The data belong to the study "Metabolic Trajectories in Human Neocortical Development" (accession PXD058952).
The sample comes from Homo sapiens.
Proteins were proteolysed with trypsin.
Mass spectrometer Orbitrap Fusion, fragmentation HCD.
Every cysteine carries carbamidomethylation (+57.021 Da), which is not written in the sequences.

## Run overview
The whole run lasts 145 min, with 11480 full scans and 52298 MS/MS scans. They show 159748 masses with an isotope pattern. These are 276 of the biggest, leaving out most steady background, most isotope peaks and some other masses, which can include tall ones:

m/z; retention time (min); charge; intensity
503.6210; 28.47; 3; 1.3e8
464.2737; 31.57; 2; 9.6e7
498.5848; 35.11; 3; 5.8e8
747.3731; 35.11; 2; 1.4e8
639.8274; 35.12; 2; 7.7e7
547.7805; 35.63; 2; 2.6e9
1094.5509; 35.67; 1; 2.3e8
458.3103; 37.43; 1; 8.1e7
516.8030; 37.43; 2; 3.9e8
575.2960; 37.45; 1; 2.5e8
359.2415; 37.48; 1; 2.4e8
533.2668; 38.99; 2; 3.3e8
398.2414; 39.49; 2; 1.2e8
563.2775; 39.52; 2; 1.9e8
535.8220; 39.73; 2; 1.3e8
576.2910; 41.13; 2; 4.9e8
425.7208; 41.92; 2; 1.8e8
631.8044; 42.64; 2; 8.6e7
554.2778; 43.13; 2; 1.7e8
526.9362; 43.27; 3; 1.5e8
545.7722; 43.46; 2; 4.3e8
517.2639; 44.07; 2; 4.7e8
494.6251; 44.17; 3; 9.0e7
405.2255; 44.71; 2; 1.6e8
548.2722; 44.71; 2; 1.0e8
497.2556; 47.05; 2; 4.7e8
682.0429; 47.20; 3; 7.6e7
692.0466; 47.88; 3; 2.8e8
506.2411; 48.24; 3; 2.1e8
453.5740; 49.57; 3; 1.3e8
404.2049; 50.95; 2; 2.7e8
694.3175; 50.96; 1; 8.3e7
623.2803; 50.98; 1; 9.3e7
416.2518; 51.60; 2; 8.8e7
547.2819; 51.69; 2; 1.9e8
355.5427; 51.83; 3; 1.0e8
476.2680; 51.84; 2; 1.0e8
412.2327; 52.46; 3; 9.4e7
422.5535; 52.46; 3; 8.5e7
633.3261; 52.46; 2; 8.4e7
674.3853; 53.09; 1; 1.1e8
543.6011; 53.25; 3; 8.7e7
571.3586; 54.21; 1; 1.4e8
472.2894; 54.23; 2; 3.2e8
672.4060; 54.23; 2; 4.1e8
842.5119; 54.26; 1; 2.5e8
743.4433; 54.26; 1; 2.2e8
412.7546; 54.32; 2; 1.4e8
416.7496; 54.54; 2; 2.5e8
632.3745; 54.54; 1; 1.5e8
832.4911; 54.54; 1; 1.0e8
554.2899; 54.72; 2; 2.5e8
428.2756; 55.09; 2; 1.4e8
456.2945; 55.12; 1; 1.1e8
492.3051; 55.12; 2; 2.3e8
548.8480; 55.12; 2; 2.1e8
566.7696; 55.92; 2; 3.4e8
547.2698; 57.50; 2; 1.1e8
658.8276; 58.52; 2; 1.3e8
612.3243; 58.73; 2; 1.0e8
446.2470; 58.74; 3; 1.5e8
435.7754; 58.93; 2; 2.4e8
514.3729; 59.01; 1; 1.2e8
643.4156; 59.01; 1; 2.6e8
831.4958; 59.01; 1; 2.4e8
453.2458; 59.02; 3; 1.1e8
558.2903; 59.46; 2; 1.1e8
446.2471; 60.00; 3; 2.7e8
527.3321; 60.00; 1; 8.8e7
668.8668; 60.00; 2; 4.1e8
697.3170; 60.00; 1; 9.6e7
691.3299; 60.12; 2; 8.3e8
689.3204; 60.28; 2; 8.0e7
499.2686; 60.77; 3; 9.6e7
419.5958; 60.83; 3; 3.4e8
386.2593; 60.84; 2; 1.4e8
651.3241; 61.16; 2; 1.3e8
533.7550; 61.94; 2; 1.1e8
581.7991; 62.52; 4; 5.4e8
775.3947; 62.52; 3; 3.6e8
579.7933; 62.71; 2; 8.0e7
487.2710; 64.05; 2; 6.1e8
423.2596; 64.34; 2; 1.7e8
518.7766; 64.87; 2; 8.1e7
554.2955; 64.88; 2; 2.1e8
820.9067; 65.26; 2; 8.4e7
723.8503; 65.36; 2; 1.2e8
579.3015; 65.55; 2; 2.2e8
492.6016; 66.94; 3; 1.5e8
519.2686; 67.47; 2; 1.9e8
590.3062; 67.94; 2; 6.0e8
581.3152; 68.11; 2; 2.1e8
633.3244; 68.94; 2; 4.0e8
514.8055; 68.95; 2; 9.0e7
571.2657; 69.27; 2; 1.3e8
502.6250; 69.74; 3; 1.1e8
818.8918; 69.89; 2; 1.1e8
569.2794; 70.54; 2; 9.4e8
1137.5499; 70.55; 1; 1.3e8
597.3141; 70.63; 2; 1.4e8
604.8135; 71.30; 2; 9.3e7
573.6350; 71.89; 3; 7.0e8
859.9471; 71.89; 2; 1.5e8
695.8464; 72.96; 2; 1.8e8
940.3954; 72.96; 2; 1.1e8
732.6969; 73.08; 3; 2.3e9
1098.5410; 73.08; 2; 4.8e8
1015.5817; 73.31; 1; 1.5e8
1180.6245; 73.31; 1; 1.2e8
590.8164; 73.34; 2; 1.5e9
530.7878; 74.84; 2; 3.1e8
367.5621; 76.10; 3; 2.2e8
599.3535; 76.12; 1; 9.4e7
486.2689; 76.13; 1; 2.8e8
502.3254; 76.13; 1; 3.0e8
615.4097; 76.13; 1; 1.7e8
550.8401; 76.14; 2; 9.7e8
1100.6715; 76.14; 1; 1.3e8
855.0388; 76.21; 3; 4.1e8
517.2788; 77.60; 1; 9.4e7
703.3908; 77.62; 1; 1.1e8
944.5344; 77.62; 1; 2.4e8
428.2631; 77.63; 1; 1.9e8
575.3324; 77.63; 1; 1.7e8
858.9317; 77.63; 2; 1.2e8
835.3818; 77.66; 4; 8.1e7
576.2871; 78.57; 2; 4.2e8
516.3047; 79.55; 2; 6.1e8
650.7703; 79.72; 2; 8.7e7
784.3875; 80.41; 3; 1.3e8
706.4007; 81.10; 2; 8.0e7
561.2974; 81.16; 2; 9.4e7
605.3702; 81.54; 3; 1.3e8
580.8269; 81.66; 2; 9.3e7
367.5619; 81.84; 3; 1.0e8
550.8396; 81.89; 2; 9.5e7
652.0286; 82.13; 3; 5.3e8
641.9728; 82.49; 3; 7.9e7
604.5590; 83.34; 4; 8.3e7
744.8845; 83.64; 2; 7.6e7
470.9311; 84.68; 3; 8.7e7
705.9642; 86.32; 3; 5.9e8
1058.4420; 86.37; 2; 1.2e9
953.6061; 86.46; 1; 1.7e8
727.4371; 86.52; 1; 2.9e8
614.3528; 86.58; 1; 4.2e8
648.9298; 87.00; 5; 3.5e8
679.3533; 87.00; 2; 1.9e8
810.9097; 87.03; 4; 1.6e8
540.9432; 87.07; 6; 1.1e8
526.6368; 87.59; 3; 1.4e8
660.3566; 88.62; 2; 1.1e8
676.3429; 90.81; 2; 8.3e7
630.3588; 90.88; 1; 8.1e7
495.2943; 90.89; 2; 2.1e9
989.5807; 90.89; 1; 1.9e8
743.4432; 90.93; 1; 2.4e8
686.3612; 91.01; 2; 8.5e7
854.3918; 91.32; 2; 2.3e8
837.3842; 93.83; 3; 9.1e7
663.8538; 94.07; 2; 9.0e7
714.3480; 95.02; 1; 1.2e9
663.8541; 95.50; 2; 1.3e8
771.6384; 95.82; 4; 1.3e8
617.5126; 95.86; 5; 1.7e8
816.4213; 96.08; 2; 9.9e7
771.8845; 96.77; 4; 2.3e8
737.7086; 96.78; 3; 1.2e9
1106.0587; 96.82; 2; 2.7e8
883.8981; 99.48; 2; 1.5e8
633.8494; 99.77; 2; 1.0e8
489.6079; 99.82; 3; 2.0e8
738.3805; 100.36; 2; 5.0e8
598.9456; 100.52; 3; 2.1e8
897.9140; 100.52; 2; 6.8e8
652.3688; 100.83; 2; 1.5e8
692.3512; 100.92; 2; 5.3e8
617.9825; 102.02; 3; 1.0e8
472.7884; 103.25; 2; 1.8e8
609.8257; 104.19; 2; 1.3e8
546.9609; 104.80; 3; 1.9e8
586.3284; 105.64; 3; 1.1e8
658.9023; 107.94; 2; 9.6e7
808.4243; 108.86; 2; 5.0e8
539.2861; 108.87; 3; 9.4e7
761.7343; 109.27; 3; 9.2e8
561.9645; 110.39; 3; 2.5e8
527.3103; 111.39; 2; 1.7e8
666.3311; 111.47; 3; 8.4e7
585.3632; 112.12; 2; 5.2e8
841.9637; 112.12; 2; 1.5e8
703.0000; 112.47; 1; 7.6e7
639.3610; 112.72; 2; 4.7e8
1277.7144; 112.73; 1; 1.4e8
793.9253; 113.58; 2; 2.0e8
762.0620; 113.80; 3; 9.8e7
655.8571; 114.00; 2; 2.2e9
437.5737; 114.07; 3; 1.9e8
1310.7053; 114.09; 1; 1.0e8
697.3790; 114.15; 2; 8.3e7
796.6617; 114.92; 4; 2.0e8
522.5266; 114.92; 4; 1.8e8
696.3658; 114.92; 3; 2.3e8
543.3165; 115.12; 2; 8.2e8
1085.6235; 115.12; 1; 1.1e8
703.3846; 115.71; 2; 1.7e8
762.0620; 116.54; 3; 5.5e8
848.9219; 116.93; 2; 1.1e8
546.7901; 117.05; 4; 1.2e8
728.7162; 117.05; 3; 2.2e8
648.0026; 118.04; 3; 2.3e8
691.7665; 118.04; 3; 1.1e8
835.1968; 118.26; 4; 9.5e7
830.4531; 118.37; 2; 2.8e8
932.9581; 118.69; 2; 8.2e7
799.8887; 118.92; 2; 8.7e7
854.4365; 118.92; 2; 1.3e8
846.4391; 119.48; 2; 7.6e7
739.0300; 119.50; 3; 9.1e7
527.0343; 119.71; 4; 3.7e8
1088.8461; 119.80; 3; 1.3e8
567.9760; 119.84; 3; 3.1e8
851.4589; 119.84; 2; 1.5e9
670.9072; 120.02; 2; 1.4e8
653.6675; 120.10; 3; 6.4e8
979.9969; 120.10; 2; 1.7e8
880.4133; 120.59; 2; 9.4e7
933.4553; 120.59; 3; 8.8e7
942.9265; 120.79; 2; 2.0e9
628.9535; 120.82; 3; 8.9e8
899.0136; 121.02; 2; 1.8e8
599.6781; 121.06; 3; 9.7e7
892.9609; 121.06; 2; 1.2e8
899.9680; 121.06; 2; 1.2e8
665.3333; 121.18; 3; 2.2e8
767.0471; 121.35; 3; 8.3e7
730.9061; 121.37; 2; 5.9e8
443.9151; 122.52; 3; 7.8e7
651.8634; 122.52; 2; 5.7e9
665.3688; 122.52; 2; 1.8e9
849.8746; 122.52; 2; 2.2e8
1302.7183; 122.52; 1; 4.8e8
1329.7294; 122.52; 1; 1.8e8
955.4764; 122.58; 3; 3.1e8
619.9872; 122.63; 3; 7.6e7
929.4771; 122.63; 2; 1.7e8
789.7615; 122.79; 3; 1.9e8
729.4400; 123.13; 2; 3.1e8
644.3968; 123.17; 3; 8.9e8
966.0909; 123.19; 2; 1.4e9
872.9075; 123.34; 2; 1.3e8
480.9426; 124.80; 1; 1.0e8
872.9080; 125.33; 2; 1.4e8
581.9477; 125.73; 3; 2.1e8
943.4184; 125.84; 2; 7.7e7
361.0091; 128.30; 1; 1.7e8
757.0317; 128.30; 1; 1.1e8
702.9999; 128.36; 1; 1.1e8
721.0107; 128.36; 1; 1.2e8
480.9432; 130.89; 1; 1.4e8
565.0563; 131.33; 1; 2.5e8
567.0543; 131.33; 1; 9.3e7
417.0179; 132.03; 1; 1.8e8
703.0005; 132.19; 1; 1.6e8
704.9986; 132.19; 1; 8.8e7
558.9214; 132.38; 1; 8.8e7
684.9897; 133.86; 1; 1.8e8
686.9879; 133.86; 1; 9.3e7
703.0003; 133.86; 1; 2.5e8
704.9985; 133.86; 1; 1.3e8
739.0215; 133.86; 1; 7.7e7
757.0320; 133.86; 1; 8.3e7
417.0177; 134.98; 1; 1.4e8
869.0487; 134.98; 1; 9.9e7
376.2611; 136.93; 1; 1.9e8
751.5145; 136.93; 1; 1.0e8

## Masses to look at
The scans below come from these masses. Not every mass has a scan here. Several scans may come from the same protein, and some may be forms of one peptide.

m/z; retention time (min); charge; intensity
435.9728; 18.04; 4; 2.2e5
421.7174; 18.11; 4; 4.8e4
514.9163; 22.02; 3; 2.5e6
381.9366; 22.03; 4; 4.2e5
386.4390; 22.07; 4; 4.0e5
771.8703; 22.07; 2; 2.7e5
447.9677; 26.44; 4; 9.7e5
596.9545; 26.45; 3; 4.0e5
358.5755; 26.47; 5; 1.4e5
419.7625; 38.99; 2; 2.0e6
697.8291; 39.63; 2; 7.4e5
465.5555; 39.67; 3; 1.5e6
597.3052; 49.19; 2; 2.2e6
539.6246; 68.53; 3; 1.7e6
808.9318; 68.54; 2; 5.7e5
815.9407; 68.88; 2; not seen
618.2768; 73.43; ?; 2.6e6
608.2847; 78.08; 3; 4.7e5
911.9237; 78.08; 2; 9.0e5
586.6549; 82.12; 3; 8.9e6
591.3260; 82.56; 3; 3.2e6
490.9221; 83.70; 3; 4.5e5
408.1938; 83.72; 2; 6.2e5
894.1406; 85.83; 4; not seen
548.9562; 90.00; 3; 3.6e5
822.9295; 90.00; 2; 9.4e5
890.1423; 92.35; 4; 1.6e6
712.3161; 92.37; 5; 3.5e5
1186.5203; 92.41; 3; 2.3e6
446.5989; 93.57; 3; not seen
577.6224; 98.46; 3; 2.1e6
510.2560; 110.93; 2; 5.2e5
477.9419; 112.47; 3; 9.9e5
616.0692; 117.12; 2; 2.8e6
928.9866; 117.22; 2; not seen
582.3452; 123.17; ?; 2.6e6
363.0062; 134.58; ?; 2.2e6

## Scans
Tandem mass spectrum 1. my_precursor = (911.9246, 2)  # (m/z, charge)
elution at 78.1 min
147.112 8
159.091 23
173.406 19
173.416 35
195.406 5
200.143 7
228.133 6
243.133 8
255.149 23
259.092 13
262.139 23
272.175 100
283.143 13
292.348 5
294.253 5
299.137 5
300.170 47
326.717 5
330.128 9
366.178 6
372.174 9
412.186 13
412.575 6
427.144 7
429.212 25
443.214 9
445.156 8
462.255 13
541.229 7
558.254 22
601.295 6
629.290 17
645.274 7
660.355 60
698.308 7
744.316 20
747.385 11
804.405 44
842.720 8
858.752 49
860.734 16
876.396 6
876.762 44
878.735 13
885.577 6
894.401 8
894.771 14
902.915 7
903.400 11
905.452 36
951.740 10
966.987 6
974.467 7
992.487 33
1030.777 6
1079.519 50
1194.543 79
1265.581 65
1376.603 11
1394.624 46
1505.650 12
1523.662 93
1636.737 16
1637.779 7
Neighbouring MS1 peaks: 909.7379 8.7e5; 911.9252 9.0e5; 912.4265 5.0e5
Ion assignments:
* 147.112 = y1
* 262.139 = y2
* 462.255 = y4
* 660.355 = y6
* 747.385 = y7
* 804.405 = y8
* 905.452 = y9
* 992.487 = y10
* 1079.519 = y11
* 1194.543 = y12
* 1265.581 = y13
* 1394.624 = y14
* 1523.662 = y15
* 1636.737 = y16
* 300.170 = b2
* 429.212 = b3
* 558.254 = b4
* 629.290 = b5
* 744.316 = b6
* 974.467 = y10-H2O
* 1376.603 = y14-H2O
* 1505.650 = y15-H2O
* 272.175 = a2
* 601.295 = a5
* 902.915 = p-H2O++
* 903.400 = p-NH3++
* 243.133 = int. LE
* 259.092 = int. EE
* 330.128 = int. EEA
* 372.174 = int. LEE
* 443.214 = int. LEEA
* 445.156 = int. EEAD
* 159.091 = Imm-W
Proposed peptides: {"WLEEADSSTGSPTSIDK": "99%"}
Source protein: POU domain, class 3, transcription factor 3 (POU3F3, P20264) (or a close relative)

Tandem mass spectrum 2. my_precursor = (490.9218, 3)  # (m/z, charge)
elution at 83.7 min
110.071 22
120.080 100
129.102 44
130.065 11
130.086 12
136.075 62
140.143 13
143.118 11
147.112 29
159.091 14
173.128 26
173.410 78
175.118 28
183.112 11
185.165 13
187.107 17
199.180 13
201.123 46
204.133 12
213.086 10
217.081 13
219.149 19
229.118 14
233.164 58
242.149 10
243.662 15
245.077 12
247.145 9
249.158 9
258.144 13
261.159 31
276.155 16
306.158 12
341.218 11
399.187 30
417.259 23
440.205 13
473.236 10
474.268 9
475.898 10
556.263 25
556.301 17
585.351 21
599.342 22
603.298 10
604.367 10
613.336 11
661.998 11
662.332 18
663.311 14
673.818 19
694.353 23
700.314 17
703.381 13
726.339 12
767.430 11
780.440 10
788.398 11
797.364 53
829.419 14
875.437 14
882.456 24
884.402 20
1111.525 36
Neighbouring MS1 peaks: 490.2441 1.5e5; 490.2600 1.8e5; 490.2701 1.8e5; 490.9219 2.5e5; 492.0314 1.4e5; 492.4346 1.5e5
Ion assignments:
* 147.112 = y1
* 276.155 = y2
* 603.298 = y5
* 700.314 = y6
* 797.364 = y7
* 399.187 = y7++
* 884.402 = y8
* 1111.525 = y11
* 556.263 = y11++
* 261.159 = b2
* 474.268 = b5
* 129.102 = y1-H2O
* 130.086 = y1-NH3
* 258.144 = y2-H2O
* 233.164 = a2
* 120.080 = Imm-F
Proposed peptides: {"IFVGGLSPD[-18.0106]TPEEK": "80%", "IFVGGLSPDT[-18.0106]PEEK": "5%"}
The fragments leave the site open.
Source protein: Heterogeneous nuclear ribonucleoprotein D0 (HNRNPD, Q14103)

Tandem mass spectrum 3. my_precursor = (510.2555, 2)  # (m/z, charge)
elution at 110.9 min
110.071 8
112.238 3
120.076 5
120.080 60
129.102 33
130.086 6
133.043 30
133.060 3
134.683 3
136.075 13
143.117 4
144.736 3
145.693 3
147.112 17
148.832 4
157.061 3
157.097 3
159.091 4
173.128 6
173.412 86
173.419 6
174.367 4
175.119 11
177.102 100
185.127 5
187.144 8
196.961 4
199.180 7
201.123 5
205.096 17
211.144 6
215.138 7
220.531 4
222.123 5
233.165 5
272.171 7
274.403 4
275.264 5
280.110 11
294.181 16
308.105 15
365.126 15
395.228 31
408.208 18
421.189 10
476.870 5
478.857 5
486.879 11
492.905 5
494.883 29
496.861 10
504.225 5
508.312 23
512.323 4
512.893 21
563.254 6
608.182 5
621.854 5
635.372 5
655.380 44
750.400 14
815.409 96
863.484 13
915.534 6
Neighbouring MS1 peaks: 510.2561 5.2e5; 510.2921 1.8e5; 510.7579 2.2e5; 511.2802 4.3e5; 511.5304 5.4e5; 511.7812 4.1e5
Ion assignments:
* 147.112 = y1
* 294.181 = y2
* 395.228 = y3
* 508.312 = y4
* 655.380 = y5
* 815.409 = y6
* 408.208 = y6++
* 205.096 = b2
* 365.126 = b3
* 129.102 = y1-H2O
* 130.086 = y1-NH3
* 177.102 = a2
* 187.144 = int. IT-CO
* 215.138 = int. IT
* 280.110 = int. FC-CO
* 308.105 = int. FC
* 421.189 = int. CFI
* 120.080 = Imm-F
* 133.043 = Imm-C(cam)
Proposed peptides: {"GFCFITFK": "99%"}
Source protein: Heterogeneous nuclear ribonucleoprotein D0 (HNRNPD, Q14103)

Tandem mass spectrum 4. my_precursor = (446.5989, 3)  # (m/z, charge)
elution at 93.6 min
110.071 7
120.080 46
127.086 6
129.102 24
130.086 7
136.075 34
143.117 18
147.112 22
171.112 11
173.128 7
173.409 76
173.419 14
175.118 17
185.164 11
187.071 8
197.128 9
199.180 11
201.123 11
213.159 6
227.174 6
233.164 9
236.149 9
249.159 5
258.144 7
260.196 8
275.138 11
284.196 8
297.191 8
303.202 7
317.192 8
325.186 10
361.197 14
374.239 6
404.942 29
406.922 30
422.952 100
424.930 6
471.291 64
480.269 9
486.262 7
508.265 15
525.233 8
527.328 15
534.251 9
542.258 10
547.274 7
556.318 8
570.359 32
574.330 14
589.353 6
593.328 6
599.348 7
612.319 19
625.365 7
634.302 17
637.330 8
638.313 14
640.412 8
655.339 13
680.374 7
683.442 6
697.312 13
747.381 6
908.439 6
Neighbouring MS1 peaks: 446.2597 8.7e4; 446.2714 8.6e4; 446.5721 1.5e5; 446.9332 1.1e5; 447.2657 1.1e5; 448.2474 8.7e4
Ion assignments:
* 147.112 = y1
* 260.196 = y2
* 374.239 = y4
* 471.291 = y5
* 236.149 = y5++
* 570.359 = y6
* 683.442 = y7
* 542.258 = b5
* 655.339 = b6
* 129.102 = y1-H2O
* 130.086 = y1-NH3
* 525.233 = b5-NH3
* 637.330 = b6-H2O
* 638.313 = b6-NH3
* 325.186 = int. PGGI
Proposed peptides: {"QIGENLIVPGGIK": "99%"}
Source protein: Dihydropyrimidinase-related protein 4 (DPYSL4, O14531)

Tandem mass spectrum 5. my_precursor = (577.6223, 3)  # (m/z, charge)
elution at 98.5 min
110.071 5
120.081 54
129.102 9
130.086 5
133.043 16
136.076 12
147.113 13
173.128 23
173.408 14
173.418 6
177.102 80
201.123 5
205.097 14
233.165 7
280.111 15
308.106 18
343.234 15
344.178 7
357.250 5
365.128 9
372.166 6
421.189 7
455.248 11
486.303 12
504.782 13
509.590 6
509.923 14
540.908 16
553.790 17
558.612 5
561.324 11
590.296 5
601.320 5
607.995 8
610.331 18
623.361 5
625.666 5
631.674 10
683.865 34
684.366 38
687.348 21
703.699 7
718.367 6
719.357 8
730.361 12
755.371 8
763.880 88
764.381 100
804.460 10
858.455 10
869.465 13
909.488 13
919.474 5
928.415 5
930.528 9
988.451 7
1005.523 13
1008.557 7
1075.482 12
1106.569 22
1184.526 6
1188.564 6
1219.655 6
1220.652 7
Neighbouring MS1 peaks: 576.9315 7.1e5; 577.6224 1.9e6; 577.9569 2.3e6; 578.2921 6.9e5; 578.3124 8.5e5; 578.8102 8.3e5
Against scan 3, the neutral mass is about 711.35 Da heavier. The peaks in common include that scan's b2, b3 and y1. Shifted by that mass, divided by the ion's charge: that scan's y2 to 1005.523 (y8 here), y3 to 1106.569 (y9 here), y4 to 1219.655 (y10 here), y6++ to 763.880 (y12++ here).
Ion assignments:
* 147.113 = y1
* 343.234 = y3
* 601.320 = y5
* 730.361 = y6
* 858.455 = y7
* 1005.523 = y8
* 1106.569 = y9
* 553.790 = y9++
* 1219.655 = y10
* 610.331 = y10++
* 683.865 = y11++
* 763.880 = y12++
* 509.590 = y12+++
* 558.612 = y13+++
* 205.097 = b2
* 365.128 = b3
* 129.102 = y1-H2O
* 130.086 = y1-NH3
* 455.248 = y4-NH3
* 755.371 = y12-NH3++
* 177.102 = a2
* 280.111 = int. FC-CO
* 308.106 = int. FC
* 421.189 = int. CFI
* 120.081 = Imm-F
* 133.043 = Imm-C(cam)
* 684.366 = y11++ 13C
* 764.381 = y12++ 13C
* 1220.652 = y10 13C
Proposed peptides: {"GFCFITFKEEEPVK": "99%"}
Source protein: Heterogeneous nuclear ribonucleoprotein D0 (HNRNPD, Q14103)

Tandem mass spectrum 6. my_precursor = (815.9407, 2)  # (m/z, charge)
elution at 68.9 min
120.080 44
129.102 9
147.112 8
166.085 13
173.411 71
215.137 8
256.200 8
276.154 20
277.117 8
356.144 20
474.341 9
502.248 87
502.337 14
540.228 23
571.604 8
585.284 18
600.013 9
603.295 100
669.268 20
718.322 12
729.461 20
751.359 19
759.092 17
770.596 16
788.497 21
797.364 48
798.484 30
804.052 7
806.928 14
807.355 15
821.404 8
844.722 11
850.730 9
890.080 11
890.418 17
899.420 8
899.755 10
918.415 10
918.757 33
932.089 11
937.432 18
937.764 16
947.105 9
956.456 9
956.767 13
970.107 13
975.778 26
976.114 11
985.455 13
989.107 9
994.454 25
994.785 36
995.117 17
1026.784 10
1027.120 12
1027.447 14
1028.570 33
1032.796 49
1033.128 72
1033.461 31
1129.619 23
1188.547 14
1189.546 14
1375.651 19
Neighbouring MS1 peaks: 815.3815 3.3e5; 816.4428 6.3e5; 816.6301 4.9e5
Ion assignments:
* 147.112 = y1
* 276.154 = y2
* 502.248 = y4
* 603.295 = y5
* 718.322 = y6
* 256.200 = b2
* 502.337 = b4
* 729.461 = b7
* 1028.570 = b10
* 1129.619 = b11
* 129.102 = y1-H2O
* 585.284 = y5-H2O
* 797.364 = y7-H2O
* 798.484 = b8-H2O
* 474.341 = a4
* 806.928 = p-H2O++
* 356.144 = int. PEE
* 540.228 = int. PDTPE
* 669.268 = int. PDTPEE
* 120.080 = Imm-F
Proposed peptides: {"K[+14.0157]IFVGGLSPDTPEEK": "85%"}
Source protein: Heterogeneous nuclear ribonucleoprotein D0 (HNRNPD, Q14103)

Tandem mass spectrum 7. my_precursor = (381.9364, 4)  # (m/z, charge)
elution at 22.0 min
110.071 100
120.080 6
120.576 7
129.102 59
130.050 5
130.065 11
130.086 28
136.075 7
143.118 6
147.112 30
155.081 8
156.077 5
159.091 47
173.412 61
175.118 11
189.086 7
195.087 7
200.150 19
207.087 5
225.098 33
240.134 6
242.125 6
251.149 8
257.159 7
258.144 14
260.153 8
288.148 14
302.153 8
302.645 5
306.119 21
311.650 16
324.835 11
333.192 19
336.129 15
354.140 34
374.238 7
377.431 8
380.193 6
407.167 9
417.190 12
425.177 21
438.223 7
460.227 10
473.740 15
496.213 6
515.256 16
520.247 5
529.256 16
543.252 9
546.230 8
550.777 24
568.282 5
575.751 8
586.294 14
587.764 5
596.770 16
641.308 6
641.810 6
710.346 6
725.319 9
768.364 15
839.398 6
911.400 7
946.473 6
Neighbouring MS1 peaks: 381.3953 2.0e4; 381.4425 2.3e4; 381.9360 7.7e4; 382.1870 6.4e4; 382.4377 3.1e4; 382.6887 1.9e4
Ion assignments:
* 147.112 = y1
* 333.192 = y2
* 438.223 = y6++
* 946.473 = y7
* 473.740 = y7++
* 515.256 = y8++
* 550.777 = y9++
* 586.294 = y10++
* 225.098 = b2
* 354.140 = b3
* 425.177 = b4
* 496.213 = b5
* 596.770 = b11++
* 129.102 = y1-H2O
* 130.086 = y1-NH3
* 641.810 = y11-H2O++
* 207.087 = b2-H2O
* 336.129 = b3-H2O
* 407.167 = b4-H2O
* 587.764 = b11-H2O++
* 377.431 = p-H2O++++
* 155.081 = int. AT[-18.0106]
* 543.252 = int. QREE
* 110.071 = Imm-H
* 159.091 = Imm-W
Proposed peptides: {"HSEAAT[-18.0106]AQREEWK": "90%"}
Source protein: Heterogeneous nuclear ribonucleoprotein D0 (HNRNPD, Q14103)

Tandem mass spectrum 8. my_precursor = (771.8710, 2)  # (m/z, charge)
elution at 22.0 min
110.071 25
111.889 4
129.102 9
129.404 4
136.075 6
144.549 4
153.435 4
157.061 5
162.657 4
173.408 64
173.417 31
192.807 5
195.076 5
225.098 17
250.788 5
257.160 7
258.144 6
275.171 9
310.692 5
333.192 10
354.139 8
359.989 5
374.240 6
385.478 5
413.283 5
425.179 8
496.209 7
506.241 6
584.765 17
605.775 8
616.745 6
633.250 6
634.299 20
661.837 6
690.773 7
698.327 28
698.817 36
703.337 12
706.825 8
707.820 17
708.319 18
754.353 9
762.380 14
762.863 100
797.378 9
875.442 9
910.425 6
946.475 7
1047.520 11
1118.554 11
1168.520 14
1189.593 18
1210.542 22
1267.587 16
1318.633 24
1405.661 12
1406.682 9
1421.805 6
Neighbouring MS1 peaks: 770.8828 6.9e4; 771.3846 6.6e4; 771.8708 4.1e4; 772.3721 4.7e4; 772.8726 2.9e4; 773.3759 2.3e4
Compared with scan 7, this peptide measures about 18.01 Da heavier. Recurring here: scan 7's b2, b3, b4, b5, y2 and y7. Moved by the same mass, divided by the ion's charge: that scan's b11++ to 605.775.
Ion assignments:
* 333.192 = y2
* 875.442 = y6
* 946.475 = y7
* 1047.520 = y8
* 1118.554 = y9
* 1189.593 = y10
* 1318.633 = y11
* 1405.661 = y12
* 703.337 = y12++
* 225.098 = b2
* 354.139 = b3
* 425.179 = b4
* 496.209 = b5
* 1210.542 = b11
* 605.775 = b11++
* 698.817 = b12++
* 129.102 = y1-H2O
* 762.863 = p-H2O++
* 110.071 = Imm-H
Proposed peptides: {"HSEAATAQREEWK": "99%"}
Source protein: Heterogeneous nuclear ribonucleoprotein D0 (HNRNPD, Q14103)

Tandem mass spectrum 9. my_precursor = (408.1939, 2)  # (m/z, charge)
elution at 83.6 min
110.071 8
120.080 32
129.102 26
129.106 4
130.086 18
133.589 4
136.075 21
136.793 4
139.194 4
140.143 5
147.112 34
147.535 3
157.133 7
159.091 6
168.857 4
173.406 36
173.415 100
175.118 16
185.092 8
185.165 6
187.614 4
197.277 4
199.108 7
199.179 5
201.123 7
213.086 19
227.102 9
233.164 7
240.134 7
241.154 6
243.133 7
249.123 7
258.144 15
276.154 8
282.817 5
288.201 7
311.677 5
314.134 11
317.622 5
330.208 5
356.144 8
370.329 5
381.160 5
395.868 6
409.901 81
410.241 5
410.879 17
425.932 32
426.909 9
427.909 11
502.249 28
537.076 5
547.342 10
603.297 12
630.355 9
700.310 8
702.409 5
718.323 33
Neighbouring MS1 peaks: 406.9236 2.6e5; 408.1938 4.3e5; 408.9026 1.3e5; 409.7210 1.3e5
Against scan 6, this peptide measures about 815.49 Da lighter. Shared peaks include that scan's y1, y2, y4, y5 and y6. Shifted by that mass: that scan's b11 to 314.134 (b3 here).
Ion assignments:
* 147.112 = y1
* 276.154 = y2
* 502.249 = y4
* 603.297 = y5
* 718.323 = y6
* 213.086 = b2
* 314.134 = b3
* 129.102 = y1-H2O
* 130.086 = y1-NH3
* 258.144 = y2-H2O
* 700.310 = y6-H2O
* 185.092 = a2
* 356.144 = int. PEE
Proposed peptides: {"PDTPEEK": "98%"}
Source protein: Heterogeneous nuclear ribonucleoprotein D0 (HNRNPD, Q14103)

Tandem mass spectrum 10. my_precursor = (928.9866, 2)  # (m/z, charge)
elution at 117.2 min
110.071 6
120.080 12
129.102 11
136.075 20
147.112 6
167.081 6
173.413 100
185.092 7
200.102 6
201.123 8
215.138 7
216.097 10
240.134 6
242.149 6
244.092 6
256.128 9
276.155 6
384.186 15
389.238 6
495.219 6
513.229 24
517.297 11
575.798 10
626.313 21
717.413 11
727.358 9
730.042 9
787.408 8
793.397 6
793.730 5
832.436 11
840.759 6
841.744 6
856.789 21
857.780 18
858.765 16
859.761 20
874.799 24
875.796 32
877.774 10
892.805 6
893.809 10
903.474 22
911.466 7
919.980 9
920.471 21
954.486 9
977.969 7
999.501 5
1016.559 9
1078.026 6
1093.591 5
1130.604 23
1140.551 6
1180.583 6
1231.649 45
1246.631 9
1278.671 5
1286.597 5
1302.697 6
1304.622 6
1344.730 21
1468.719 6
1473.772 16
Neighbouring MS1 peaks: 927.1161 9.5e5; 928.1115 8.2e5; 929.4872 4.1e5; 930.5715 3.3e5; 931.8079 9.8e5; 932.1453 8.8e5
Ion assignments:
* 147.112 = y1
* 276.155 = y2
* 389.238 = y3
* 517.297 = y4
* 717.413 = y6
* 832.436 = y7
* 903.474 = y8
* 1016.559 = y9
* 1130.604 = y10
* 1231.649 = y11
* 1344.730 = y12
* 1473.772 = y13
* 185.092 = b2
* 256.128 = b3
* 384.186 = b4
* 513.229 = b5
* 626.313 = b6
* 727.358 = b7
* 954.486 = b9
* 1140.551 = b11
* 1468.719 = b14
* 129.102 = y1-H2O
* 167.081 = b2-H2O
* 495.219 = b5-H2O
* 919.980 = p-H2O++
* 920.471 = p-NH3++
* 200.102 = int. AQ
* 201.123 = int. SL
* 215.138 = int. IT
* 216.097 = int. TN
* 242.149 = int. LQ
Proposed peptides: {"PSAQEITNLADSLQLEK": "99%"}
Source protein: POU domain, class 3, transcription factor 3 (POU3F3, P20264)

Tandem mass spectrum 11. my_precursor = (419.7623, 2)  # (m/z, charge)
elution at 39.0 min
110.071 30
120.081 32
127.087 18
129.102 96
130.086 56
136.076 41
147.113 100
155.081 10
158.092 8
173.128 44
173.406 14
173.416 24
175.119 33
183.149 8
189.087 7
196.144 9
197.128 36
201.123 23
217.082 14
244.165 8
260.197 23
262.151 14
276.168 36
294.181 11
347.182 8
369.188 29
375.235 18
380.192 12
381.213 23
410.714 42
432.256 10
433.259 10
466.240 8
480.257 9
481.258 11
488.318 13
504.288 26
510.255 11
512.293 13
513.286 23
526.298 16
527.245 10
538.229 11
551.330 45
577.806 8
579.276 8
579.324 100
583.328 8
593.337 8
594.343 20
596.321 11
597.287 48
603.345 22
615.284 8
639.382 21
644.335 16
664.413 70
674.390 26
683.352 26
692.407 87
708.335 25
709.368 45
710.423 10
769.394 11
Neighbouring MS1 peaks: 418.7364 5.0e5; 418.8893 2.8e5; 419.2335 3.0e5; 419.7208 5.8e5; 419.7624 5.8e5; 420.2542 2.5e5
Ion assignments:
* 147.113 = y1
* 260.197 = y2
* 526.298 = y4
* 639.382 = y5
* 710.423 = y6
* 579.324 = b5
* 692.407 = b6
* 129.102 = y1-H2O
* 130.086 = y1-NH3
* 433.259 = b4-NH3
* 551.330 = a5
* 664.413 = a6
* 380.192 = int. LHE
* 110.071 = Imm-H
Proposed peptides: {"KALHELK": "95%"}
Source protein: Complex I assembly factor TIMMDC1, mitochondrial (TIMMDC1, Q9NPL8)

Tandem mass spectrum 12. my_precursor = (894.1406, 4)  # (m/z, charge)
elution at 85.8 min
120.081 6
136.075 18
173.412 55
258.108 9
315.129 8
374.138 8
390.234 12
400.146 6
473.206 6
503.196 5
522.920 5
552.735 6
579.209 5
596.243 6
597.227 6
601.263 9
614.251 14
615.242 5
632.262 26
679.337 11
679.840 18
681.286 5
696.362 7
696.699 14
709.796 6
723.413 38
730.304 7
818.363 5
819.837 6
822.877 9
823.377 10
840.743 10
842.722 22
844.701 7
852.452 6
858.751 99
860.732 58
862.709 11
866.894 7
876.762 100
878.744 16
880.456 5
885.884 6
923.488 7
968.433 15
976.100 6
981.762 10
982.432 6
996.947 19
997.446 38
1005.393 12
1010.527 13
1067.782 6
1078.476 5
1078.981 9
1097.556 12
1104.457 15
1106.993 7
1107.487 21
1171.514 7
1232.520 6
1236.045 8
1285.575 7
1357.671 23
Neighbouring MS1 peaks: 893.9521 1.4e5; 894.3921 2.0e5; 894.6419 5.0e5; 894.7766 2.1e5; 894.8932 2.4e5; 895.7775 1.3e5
Ion assignments:
* 390.234 = y4
* 723.413 = y7
* 852.452 = y8
* 923.488 = y9
* 1010.527 = y10
* 1097.556 = y11
* 1357.671 = y13
* 679.337 = y13++
* 822.877 = y16++
* 968.433 = y19++
* 996.947 = y20++
* 1078.476 = y21++
* 1106.993 = y22++
* 1171.514 = y23++
* 632.262 = b7
* 1005.393 = b10
* 1104.457 = b11
* 1232.520 = b12
* 400.146 = b5-NH3
* 614.251 = b7-H2O
* 615.242 = b7-NH3
* 315.129 = int. QEG
* 374.138 = int. PM[+15.9949]E
* 473.206 = int. PM[+15.9949]EV
* 601.263 = int. PM[+15.9949]EVQ
* 730.304 = int. PM[+15.9949]EVQE
* 120.081 = Imm-F
* 136.075 = Imm-Y
* 679.840 = y13++ 13C
* 823.377 = y16++ 13C
* 997.446 = y20++ 13C
* 1078.981 = y21++ 13C
Proposed peptides: {"QGSGSSQPM[+15.9949]EVQEGYGFGSGDDPYSSAEPHVSGVK": "90%"}
Source protein: Transcription intermediary factor 1-beta (TRIM28, Q13263)

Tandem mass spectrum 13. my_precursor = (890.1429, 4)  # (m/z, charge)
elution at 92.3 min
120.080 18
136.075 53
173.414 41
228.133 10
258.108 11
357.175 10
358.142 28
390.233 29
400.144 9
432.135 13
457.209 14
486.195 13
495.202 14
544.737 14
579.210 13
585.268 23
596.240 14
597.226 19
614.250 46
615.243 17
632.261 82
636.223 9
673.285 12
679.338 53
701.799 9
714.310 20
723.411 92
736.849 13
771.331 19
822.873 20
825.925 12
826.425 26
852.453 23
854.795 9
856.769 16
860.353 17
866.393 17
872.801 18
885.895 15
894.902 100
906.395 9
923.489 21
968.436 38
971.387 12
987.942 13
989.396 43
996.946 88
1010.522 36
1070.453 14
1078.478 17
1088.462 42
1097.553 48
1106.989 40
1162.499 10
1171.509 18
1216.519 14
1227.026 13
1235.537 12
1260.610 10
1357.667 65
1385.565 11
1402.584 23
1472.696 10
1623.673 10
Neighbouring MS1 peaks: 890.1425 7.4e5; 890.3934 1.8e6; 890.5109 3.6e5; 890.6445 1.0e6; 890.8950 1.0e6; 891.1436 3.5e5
Relative to scan 12, this peptide measures about 15.99 Da lighter. Shared peaks include that scan's y13, y13++, y16++, y19++, y20++, y21++, y22++ and y23++. Moved by the same mass: scan 12's b10 to 989.396, b11 to 1088.462, b12 to 1216.519.
Ion assignments:
* 390.233 = y4
* 723.411 = y7
* 852.453 = y8
* 923.489 = y9
* 1010.522 = y10
* 1097.553 = y11
* 1260.610 = y12
* 1357.667 = y13
* 679.338 = y13++
* 1472.696 = y14
* 736.849 = y14++
* 822.873 = y16++
* 866.393 = y17++
* 894.902 = y18++
* 968.436 = y19++
* 996.946 = y20++
* 1078.478 = y21++
* 1106.989 = y22++
* 1171.509 = y23++
* 1235.537 = y24++
* 632.261 = b7
* 860.353 = b9
* 989.396 = b10
* 1088.462 = b11
* 1216.519 = b12
* 1402.584 = b14
* 987.942 = y20-H2O++
* 1162.499 = y23-H2O++
* 1227.026 = y24-NH3++
* 400.144 = b5-NH3
* 486.195 = b6-H2O
* 614.250 = b7-H2O
* 971.387 = b10-H2O
* 1070.453 = b11-H2O
* 1385.565 = b14-NH3
* 228.133 = int. VQ
* 258.108 = int. QE
* 357.175 = int. EVQ
* 358.142 = int. PME
* 457.209 = int. PMEV
* 585.268 = int. PMEVQ
* 714.310 = int. PMEVQE
* 120.080 = Imm-F
* 136.075 = Imm-Y
Proposed peptides: {"QGSGSSQPMEVQEGYGFGSGDDPYSSAEPHVSGVK": "99%"}
Source protein: Transcription intermediary factor 1-beta (TRIM28, Q13263)

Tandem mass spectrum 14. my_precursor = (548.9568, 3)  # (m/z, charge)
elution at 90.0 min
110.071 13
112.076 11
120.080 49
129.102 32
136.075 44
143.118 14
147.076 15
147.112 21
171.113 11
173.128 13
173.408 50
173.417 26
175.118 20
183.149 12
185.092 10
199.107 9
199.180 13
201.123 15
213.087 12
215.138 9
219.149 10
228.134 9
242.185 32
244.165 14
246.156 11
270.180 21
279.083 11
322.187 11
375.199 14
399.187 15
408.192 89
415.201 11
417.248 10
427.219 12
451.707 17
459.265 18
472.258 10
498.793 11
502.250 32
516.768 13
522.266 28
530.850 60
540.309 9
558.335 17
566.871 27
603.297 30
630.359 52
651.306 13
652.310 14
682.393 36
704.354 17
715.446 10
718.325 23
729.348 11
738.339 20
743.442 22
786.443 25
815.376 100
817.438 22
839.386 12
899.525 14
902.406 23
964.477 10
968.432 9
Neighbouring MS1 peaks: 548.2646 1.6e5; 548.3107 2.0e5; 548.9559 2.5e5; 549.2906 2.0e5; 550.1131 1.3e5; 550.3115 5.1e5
Relative to scan 6, this peptide measures about 13.98 Da heavier. The peaks in common include scan 6's y1, y4, y5 and y6. Moved by the same mass: scan 6's b2 to 270.180, b7 to 743.442.
Ion assignments:
* 147.112 = y1
* 502.250 = y4
* 603.297 = y5
* 718.325 = y6
* 815.376 = y7
* 408.192 = y7++
* 902.406 = y8
* 451.707 = y8++
* 270.180 = b2
* 417.248 = b3
* 630.359 = b6
* 743.442 = b7
* 399.187 = y7-H2O++
* 129.102 = a1
* 242.185 = a2
* 715.446 = a7
* 143.118 = int. GL-CO
* 171.113 = int. GL
* 173.128 = int. LS-CO
* 185.092 = int. SP
* 199.107 = int. TP
* 201.123 = int. LS
* 213.087 = int. PD
* 228.134 = int. GGL
* 120.080 = Imm-F
Proposed peptides: {"K[+27.9949]IFVGGLSPDTPEEK": "85%"}
Source protein: Heterogeneous nuclear ribonucleoprotein D0 (HNRNPD, Q14103)

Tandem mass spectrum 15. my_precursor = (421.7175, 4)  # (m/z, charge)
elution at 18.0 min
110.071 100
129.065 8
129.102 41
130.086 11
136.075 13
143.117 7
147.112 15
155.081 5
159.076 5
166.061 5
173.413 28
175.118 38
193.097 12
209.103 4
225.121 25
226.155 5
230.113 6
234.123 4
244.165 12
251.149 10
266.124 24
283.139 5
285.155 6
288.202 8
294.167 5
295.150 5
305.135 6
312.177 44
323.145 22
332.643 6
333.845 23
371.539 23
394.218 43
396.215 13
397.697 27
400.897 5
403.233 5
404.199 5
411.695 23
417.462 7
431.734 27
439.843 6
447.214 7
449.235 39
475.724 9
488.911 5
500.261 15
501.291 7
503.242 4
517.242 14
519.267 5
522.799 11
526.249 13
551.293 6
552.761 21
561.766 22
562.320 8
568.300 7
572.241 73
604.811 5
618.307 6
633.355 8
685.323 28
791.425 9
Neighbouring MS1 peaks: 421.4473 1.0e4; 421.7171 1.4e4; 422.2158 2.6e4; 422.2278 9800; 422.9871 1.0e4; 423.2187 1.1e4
Ion assignments:
* 175.118 = y1
* 312.177 = y2
* 449.235 = y3
* 225.121 = y3++
* 562.320 = y4
* 633.355 = y5
* 791.425 = y7
* 396.215 = y7++
* 431.734 = y8++
* 500.261 = y9++
* 333.845 = y9+++
* 371.539 = y10+++
* 519.267 = y14+++
* 129.065 = b2
* 572.241 = b6
* 685.323 = b7
* 411.695 = b8++
* 447.214 = b9++
* 475.724 = b10++
* 526.249 = b11++
* 561.766 = b12++
* 618.307 = b13++
* 294.167 = y2-H2O
* 295.150 = y2-NH3
* 517.242 = b11-H2O++
* 552.761 = b12-H2O++
* 417.462 = p-NH3++++
* 159.076 = int. GT
* 209.103 = int. HA
* 230.113 = int. AGT
* 251.149 = int. LH
* 266.124 = int. HAG
* 110.071 = Imm-H
Proposed peptides: {"GAGRDDLHAGTALHHR": "99%"}
Source protein: POU domain, class 3, transcription factor 3 (POU3F3, P20264)

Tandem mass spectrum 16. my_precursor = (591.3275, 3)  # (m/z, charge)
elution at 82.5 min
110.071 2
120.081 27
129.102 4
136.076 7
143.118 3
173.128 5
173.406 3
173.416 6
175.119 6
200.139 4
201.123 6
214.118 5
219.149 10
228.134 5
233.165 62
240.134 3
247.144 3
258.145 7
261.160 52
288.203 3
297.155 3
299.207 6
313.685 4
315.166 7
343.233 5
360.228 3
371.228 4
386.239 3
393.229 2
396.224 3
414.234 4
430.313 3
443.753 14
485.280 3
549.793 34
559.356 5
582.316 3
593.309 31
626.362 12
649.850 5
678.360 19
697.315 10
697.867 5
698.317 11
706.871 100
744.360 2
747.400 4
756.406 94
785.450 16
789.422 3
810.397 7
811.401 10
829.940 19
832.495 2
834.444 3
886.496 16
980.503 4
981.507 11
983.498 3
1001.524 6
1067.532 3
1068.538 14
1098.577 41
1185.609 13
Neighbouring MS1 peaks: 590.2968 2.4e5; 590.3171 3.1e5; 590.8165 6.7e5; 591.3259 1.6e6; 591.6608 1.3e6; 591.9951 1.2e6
Ion assignments:
* 175.119 = y1
* 288.203 = y2
* 430.313 = y3
* 559.356 = y4
* 785.450 = y6
* 393.229 = y6++
* 886.496 = y7
* 443.753 = y7++
* 1001.524 = y8
* 1098.577 = y9
* 549.793 = y9++
* 1185.609 = y10
* 593.309 = y10++
* 649.850 = y11++
* 678.360 = y12++
* 706.871 = y13++
* 756.406 = y14++
* 829.940 = y15++
* 261.160 = b2
* 360.228 = b3
* 697.867 = y13-H2O++
* 747.400 = y14-H2O++
* 233.165 = a2
* 173.128 = int. LS-CO
* 201.123 = int. LS
* 214.118 = int. VGG
* 219.149 = int. FV-CO
* 228.134 = int. GGL
* 240.134 = int. GLS-H2O
* 247.144 = int. FV
* 258.145 = int. GLS
* 315.166 = int. GGLS
* 120.081 = Imm-F
Proposed peptides: {"IFVGGLSPDTPEEK[+14.0157]IR": "90%"}
Source protein: Heterogeneous nuclear ribonucleoprotein D0 (HNRNPD, Q14103)

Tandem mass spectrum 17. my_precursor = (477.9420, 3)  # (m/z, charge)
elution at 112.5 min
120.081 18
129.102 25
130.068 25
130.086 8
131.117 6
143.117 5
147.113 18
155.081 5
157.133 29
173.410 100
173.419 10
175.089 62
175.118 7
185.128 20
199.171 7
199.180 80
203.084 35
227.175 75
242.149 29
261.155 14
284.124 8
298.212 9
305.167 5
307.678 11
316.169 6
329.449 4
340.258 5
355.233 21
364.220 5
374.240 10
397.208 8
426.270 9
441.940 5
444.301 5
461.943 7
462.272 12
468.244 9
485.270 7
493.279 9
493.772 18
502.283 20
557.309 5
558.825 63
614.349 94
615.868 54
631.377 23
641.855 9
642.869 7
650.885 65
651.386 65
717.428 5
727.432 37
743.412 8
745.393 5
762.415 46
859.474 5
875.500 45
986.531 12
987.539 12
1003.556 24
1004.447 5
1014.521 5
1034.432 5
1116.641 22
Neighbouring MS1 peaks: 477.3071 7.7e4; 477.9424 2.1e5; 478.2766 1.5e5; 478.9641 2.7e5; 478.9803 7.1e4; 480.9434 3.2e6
Ion assignments:
* 147.113 = y1
* 261.155 = y2
* 374.240 = y3
* 631.377 = y5
* 762.415 = y6
* 875.500 = y7
* 1003.556 = y8
* 502.283 = y8++
* 1116.641 = y9
* 558.825 = y9++
* 650.885 = y11++
* 203.084 = b2
* 316.169 = b3
* 557.309 = b5
* 129.102 = y1-H2O
* 130.086 = y1-NH3
* 485.270 = y4-H2O
* 614.349 = y5-NH3
* 307.678 = y5-NH3++
* 745.393 = y6-NH3
* 986.531 = y8-NH3
* 493.279 = y8-H2O++
* 493.772 = y8-NH3++
* 175.089 = a2
* 157.133 = int. AI-CO
* 185.128 = int. AI
* 199.180 = int. IL-CO
* 227.175 = int. IL
* 242.149 = int. LQ
* 298.212 = int. AIL
* 355.233 = int. ILQ
* 426.270 = int. AILQ
* 651.386 = y11++ 13C
* 987.539 = y8-NH3 13C
Proposed peptides: {"MAILQIMKELNK": "99%"}
Source protein: Transcription intermediary factor 1-beta (TRIM28, Q13263)

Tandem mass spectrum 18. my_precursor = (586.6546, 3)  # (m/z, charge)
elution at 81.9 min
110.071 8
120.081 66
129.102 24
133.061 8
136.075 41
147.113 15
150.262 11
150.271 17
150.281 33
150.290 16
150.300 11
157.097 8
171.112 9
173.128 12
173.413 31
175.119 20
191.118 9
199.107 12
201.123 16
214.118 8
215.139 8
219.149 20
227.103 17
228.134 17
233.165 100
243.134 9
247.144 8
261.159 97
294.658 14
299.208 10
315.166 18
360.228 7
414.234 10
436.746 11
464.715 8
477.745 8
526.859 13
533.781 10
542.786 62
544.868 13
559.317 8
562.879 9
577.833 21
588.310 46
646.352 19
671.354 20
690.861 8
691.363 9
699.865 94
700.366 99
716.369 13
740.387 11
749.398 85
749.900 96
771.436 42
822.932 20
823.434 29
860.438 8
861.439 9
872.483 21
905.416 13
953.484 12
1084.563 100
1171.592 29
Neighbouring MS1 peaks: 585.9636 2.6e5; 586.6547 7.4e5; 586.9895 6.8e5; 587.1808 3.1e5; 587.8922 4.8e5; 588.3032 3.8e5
Compared with scan 16, the neutral mass is about 14.02 Da lighter. Shared peaks include that scan's b2, b3 and y1. Shifted by that mass, divided by the ion's charge: that scan's y7 to 872.483, y7++ to 436.746, y9++ to 542.786, y10 to 1171.592, y12++ to 671.354.
Ion assignments:
* 175.119 = y1
* 872.483 = y7
* 436.746 = y7++
* 542.786 = y9++
* 1171.592 = y10
* 671.354 = y12++
* 699.865 = y13++
* 749.398 = y14++
* 822.932 = y15++
* 261.159 = b2
* 360.228 = b3
* 771.436 = b8
* 1084.563 = b11
* 533.781 = y9-H2O++
* 690.861 = y13-H2O++
* 740.387 = y14-H2O++
* 233.165 = a2
* 129.102 = int. VG-CO
* 157.097 = int. VG
* 171.112 = int. GL
* 173.128 = int. LS-CO
* 199.107 = int. TP
* 201.123 = int. LS
* 214.118 = int. VGG
* 219.149 = int. FV-CO
* 227.103 = int. PE
* 228.134 = int. GGL
* 247.144 = int. FV
* 315.166 = int. GGLS
* 120.081 = Imm-F
* 691.363 = y13-H2O++ 13C
* 700.366 = y13++ 13C
* 749.900 = y14++ 13C
* 823.434 = y15++ 13C
Proposed peptides: {"IFVGGLSPDTPEEKIR": "99%"}
Source protein: Heterogeneous nuclear ribonucleoprotein D0 (HNRNPD, Q14103)

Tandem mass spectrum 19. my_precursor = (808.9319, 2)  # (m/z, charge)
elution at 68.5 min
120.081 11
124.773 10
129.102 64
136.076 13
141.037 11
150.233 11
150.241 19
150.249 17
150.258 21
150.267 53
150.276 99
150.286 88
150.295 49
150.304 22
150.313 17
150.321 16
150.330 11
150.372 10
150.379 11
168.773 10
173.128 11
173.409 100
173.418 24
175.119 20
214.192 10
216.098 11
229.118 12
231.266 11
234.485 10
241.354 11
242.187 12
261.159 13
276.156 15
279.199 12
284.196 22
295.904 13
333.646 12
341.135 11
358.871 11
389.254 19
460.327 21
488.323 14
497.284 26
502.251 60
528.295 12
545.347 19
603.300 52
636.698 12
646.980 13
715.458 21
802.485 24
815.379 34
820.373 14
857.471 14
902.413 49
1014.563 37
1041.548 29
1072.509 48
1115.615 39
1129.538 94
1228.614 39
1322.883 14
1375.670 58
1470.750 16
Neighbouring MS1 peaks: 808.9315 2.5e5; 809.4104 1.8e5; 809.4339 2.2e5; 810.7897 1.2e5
Against scan 6, the neutral mass is about 14.02 Da lighter. The peaks in common include scan 6's y2, y4 and y5. Shifted by that mass: that scan's b2 to 242.187, b4 to 488.323, b7 to 715.458, b10 to 1014.563, b11 to 1115.615.
Ion assignments:
* 276.156 = y2
* 502.251 = y4
* 603.300 = y5
* 815.379 = y7
* 902.413 = y8
* 1072.509 = y10
* 1129.538 = y11
* 1228.614 = y12
* 1375.670 = y13
* 242.187 = b2
* 389.254 = b3
* 488.323 = b4
* 545.347 = b5
* 715.458 = b7
* 802.485 = b8
* 1014.563 = b10
* 1115.615 = b11
* 1470.750 = b14
* 129.102 = y1-H2O
* 214.192 = a2
* 460.327 = a4
* 120.081 = Imm-F
Proposed peptides: {"KIFVGGLSPDTPEEK": "99%"}
Source protein: Heterogeneous nuclear ribonucleoprotein D0 (HNRNPD, Q14103)

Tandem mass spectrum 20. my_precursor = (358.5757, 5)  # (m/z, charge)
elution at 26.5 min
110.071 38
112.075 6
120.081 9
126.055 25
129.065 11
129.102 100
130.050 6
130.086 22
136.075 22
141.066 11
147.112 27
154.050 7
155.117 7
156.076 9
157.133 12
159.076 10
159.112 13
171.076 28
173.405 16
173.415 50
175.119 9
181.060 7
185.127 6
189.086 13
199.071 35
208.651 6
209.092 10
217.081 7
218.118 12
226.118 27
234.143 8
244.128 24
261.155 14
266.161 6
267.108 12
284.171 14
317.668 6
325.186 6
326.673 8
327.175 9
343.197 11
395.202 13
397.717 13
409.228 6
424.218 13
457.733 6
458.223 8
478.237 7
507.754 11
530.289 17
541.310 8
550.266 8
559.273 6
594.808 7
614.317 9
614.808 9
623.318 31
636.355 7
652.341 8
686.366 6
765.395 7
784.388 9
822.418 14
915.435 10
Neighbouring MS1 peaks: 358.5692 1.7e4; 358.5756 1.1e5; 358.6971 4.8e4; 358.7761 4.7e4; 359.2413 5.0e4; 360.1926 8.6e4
Ion assignments:
* 147.112 = y1
* 284.171 = y2
* 541.310 = y4
* 784.388 = y6
* 915.435 = y7
* 458.223 = y7++
* 507.754 = y8++
* 217.081 = b2
* 129.102 = y1-H2O
* 130.086 = y1-NH3
* 266.161 = y2-H2O
* 395.202 = y3-H2O
* 652.341 = y5-NH3
* 326.673 = y5-NH3++
* 199.071 = b2-H2O
* 189.086 = a2
* 343.197 = int. VDK
* 110.071 = Imm-H
Proposed peptides: {"ESESVDKVMDQKEHK": "99%"}
Source protein: Heterogeneous nuclear ribonucleoprotein D0 (HNRNPD, Q14103)

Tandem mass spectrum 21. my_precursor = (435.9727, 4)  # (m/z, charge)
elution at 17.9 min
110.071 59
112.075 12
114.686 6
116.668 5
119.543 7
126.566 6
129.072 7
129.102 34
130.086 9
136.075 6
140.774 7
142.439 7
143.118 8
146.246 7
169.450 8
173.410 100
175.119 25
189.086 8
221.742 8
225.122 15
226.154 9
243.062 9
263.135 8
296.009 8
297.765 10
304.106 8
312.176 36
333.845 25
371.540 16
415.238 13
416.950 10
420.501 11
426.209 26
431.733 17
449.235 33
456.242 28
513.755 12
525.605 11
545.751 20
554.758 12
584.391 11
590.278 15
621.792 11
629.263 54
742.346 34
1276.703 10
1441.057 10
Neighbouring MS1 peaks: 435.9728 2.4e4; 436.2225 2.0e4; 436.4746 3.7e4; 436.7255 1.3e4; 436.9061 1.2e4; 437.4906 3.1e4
Against scan 15, this peptide measures about 57.02 Da heavier. Shared peaks include scan 15's y1, y2, y3, y3++, y8++, y9+++ and y10+++. Shifted by that mass, divided by the ion's charge: that scan's b6 to 629.263 (b7 here), b7 to 742.346 (b8 here), b11++ to 554.758 (b12++ here), b12++ to 590.278 (b13++ here).
Ion assignments:
* 175.119 = y1
* 312.176 = y2
* 449.235 = y3
* 225.122 = y3++
* 431.733 = y8++
* 333.845 = y9+++
* 371.540 = y10+++
* 629.263 = b7
* 742.346 = b8
* 554.758 = b12++
* 590.278 = b13++
* 545.751 = b12-H2O++
* 110.071 = Imm-H
Proposed peptides: {"GGAGRDDLHAGTALHHR": "99%"}
Source protein: POU domain, class 3, transcription factor 3 (POU3F3, P20264)

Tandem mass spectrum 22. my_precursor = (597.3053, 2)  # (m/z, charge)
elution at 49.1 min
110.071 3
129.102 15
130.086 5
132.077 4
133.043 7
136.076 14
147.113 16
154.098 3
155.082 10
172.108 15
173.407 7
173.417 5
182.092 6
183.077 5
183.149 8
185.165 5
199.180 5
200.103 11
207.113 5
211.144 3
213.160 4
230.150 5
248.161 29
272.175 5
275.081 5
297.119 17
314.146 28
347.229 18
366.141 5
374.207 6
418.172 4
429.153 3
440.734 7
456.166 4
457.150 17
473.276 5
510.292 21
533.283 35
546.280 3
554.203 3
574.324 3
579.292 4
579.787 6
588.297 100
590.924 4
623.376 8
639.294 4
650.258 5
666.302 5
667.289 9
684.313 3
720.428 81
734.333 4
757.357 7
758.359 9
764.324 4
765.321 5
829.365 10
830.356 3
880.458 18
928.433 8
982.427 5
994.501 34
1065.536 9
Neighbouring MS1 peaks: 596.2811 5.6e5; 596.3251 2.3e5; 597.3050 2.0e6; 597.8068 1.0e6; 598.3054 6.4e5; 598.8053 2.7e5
Ion assignments:
* 147.113 = y1
* 248.161 = y2
* 347.229 = y3
* 510.292 = y4
* 623.376 = y5
* 720.428 = y6
* 880.458 = y7
* 440.734 = y7++
* 994.501 = y8
* 1065.536 = y9
* 200.103 = b2
* 314.146 = b3
* 684.313 = b6
* 129.102 = y1-H2O
* 130.086 = y1-NH3
* 230.150 = y2-H2O
* 182.092 = b2-H2O
* 183.077 = b2-NH3
* 297.119 = b3-NH3
* 456.166 = b4-H2O
* 457.150 = b4-NH3
* 554.203 = b5-NH3
* 666.302 = b6-H2O
* 667.289 = b6-NH3
* 829.365 = b7-H2O
* 830.356 = b7-NH3
* 928.433 = b8-H2O
* 172.108 = a2
* 588.297 = p-H2O++
* 183.149 = int. PL-CO
* 211.144 = int. PL
* 275.081 = int. NC
* 374.207 = int. PLY
* 473.276 = int. PLYV
* 574.324 = int. PLYVT
* 133.043 = Imm-C(cam)
* 136.076 = Imm-Y
Proposed peptides: {"QANCPLYVTK": "99%"}
Source protein: Dihydropyrimidinase-related protein 4 (DPYSL4, O14531)

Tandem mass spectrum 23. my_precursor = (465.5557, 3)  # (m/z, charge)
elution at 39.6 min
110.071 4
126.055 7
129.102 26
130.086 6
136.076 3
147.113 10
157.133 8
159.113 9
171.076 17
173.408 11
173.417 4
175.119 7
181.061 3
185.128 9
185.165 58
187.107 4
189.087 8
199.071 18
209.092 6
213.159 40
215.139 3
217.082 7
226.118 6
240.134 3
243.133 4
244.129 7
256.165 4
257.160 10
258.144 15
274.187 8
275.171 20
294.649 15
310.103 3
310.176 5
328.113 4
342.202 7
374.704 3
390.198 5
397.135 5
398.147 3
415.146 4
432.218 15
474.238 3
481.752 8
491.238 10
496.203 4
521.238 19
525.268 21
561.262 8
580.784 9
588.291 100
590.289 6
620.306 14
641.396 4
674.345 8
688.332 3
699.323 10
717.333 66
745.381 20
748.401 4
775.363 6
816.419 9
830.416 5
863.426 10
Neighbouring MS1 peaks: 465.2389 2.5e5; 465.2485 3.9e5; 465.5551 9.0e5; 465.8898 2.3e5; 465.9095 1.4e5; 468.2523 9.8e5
Against scan 20, this peptide measures about 394.20 Da lighter. The peaks in common include scan 20's b2 and y1. Shifted by that mass: scan 20's y6 to 390.198 (y3 here), y7 to 521.238 (y4 here).
Ion assignments:
* 147.113 = y1
* 275.171 = y2
* 390.198 = y3
* 521.238 = y4
* 620.306 = y5
* 748.401 = y6
* 374.704 = y6++
* 863.426 = y7
* 432.218 = y7++
* 481.752 = y8++
* 525.268 = y9++
* 217.082 = b2
* 129.102 = y1-H2O
* 130.086 = y1-NH3
* 257.160 = y2-H2O
* 258.144 = y2-NH3
* 580.784 = y10-H2O++
* 199.071 = b2-H2O
* 328.113 = b3-H2O
* 415.146 = b4-H2O
* 189.087 = a2
* 474.238 = int. DKVM
Proposed peptides: {"ESESVDKVMDQK": "99%"}
Source protein: Heterogeneous nuclear ribonucleoprotein D0 (HNRNPD, Q14103)

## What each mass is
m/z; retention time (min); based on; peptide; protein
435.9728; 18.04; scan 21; GGAGRDDLHAGTALHHR; POU3F3
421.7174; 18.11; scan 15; GAGRDDLHAGTALHHR; POU3F3
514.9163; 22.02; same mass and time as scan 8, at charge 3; HSEAATAQREEWK; HNRNPD
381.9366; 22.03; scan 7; HSEAAT[-18.0106]AQREEWK; HNRNPD
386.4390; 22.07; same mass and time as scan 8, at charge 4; HSEAATAQREEWK; HNRNPD
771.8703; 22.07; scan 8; HSEAATAQREEWK; HNRNPD
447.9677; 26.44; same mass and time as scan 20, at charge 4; ESESVDKVMDQKEHK; HNRNPD
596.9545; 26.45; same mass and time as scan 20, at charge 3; ESESVDKVMDQKEHK; HNRNPD
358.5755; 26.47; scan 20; ESESVDKVMDQKEHK; HNRNPD
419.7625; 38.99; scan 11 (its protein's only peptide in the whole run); KALHELK; TIMMDC1 (rests on one peptide)
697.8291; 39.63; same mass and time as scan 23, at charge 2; ESESVDKVMDQK; HNRNPD
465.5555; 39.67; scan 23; ESESVDKVMDQK; HNRNPD
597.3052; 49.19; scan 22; QANCPLYVTK; DPYSL4
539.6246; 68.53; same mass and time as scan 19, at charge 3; KIFVGGLSPDTPEEK; HNRNPD
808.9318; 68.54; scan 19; KIFVGGLSPDTPEEK; HNRNPD
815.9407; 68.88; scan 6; K[+14.0157]IFVGGLSPDTPEEK; HNRNPD
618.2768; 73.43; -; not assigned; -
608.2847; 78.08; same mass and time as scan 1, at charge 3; WLEEADSSTGSPTSIDK; POU3F3 (or a close relative)
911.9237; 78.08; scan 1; WLEEADSSTGSPTSIDK; POU3F3 (or a close relative)
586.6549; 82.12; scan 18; IFVGGLSPDTPEEKIR; HNRNPD
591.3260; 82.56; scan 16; IFVGGLSPDTPEEK[+14.0157]IR; HNRNPD
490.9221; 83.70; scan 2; IFVGGLSPD[-18.0106]TPEEK (site uncertain); HNRNPD
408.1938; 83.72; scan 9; PDTPEEK; HNRNPD
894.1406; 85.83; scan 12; QGSGSSQPM[+15.9949]EVQEGYGFGSGDDPYSSAEPHVSGVK; TRIM28
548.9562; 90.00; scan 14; K[+27.9949]IFVGGLSPDTPEEK; HNRNPD
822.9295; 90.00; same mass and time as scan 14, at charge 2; K[+27.9949]IFVGGLSPDTPEEK; HNRNPD
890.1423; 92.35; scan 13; QGSGSSQPMEVQEGYGFGSGDDPYSSAEPHVSGVK; TRIM28
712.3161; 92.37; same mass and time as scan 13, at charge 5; QGSGSSQPMEVQEGYGFGSGDDPYSSAEPHVSGVK; TRIM28
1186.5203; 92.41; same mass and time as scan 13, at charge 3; QGSGSSQPMEVQEGYGFGSGDDPYSSAEPHVSGVK; TRIM28
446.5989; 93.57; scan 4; QIGENLIVPGGIK; DPYSL4
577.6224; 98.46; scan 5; GFCFITFKEEEPVK; HNRNPD
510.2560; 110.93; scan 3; GFCFITFK; HNRNPD
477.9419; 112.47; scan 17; MAILQIMKELNK; TRIM28
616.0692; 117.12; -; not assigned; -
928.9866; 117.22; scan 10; PSAQEITNLADSLQLEK; POU3F3
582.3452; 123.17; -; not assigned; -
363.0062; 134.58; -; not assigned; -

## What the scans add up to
- Scans 1, 10, 15 and 21: 4 peptides of POU domain, class 3, transcription factor 3 (POU3F3, P20264). These scans cover residues 151-167, 383-399 and 431-447 of its 500 residues. 1 of the peptides could also come from a close relative.
- Scans 2, 3, 5, 6, 7, 8, 9, 14, 16, 18, 19, 20 and 23: 9 peptides of Heterogeneous nuclear ribonucleoprotein D0 (HNRNPD, Q14103). These scans cover residues 86-98, 147-161, 183-199 and 224-237 of its 355 residues.
- Scans 4 and 22: 2 peptides of Dihydropyrimidinase-related protein 4 (DPYSL4, O14531). These scans cover residues 44-56 and 245-254 of its 572 residues.
- Scans 12, 13 and 17: 2 peptides of Transcription intermediary factor 1-beta (TRIM28, Q13263). These scans cover residues 297-308 and 435-469 of its 835 residues.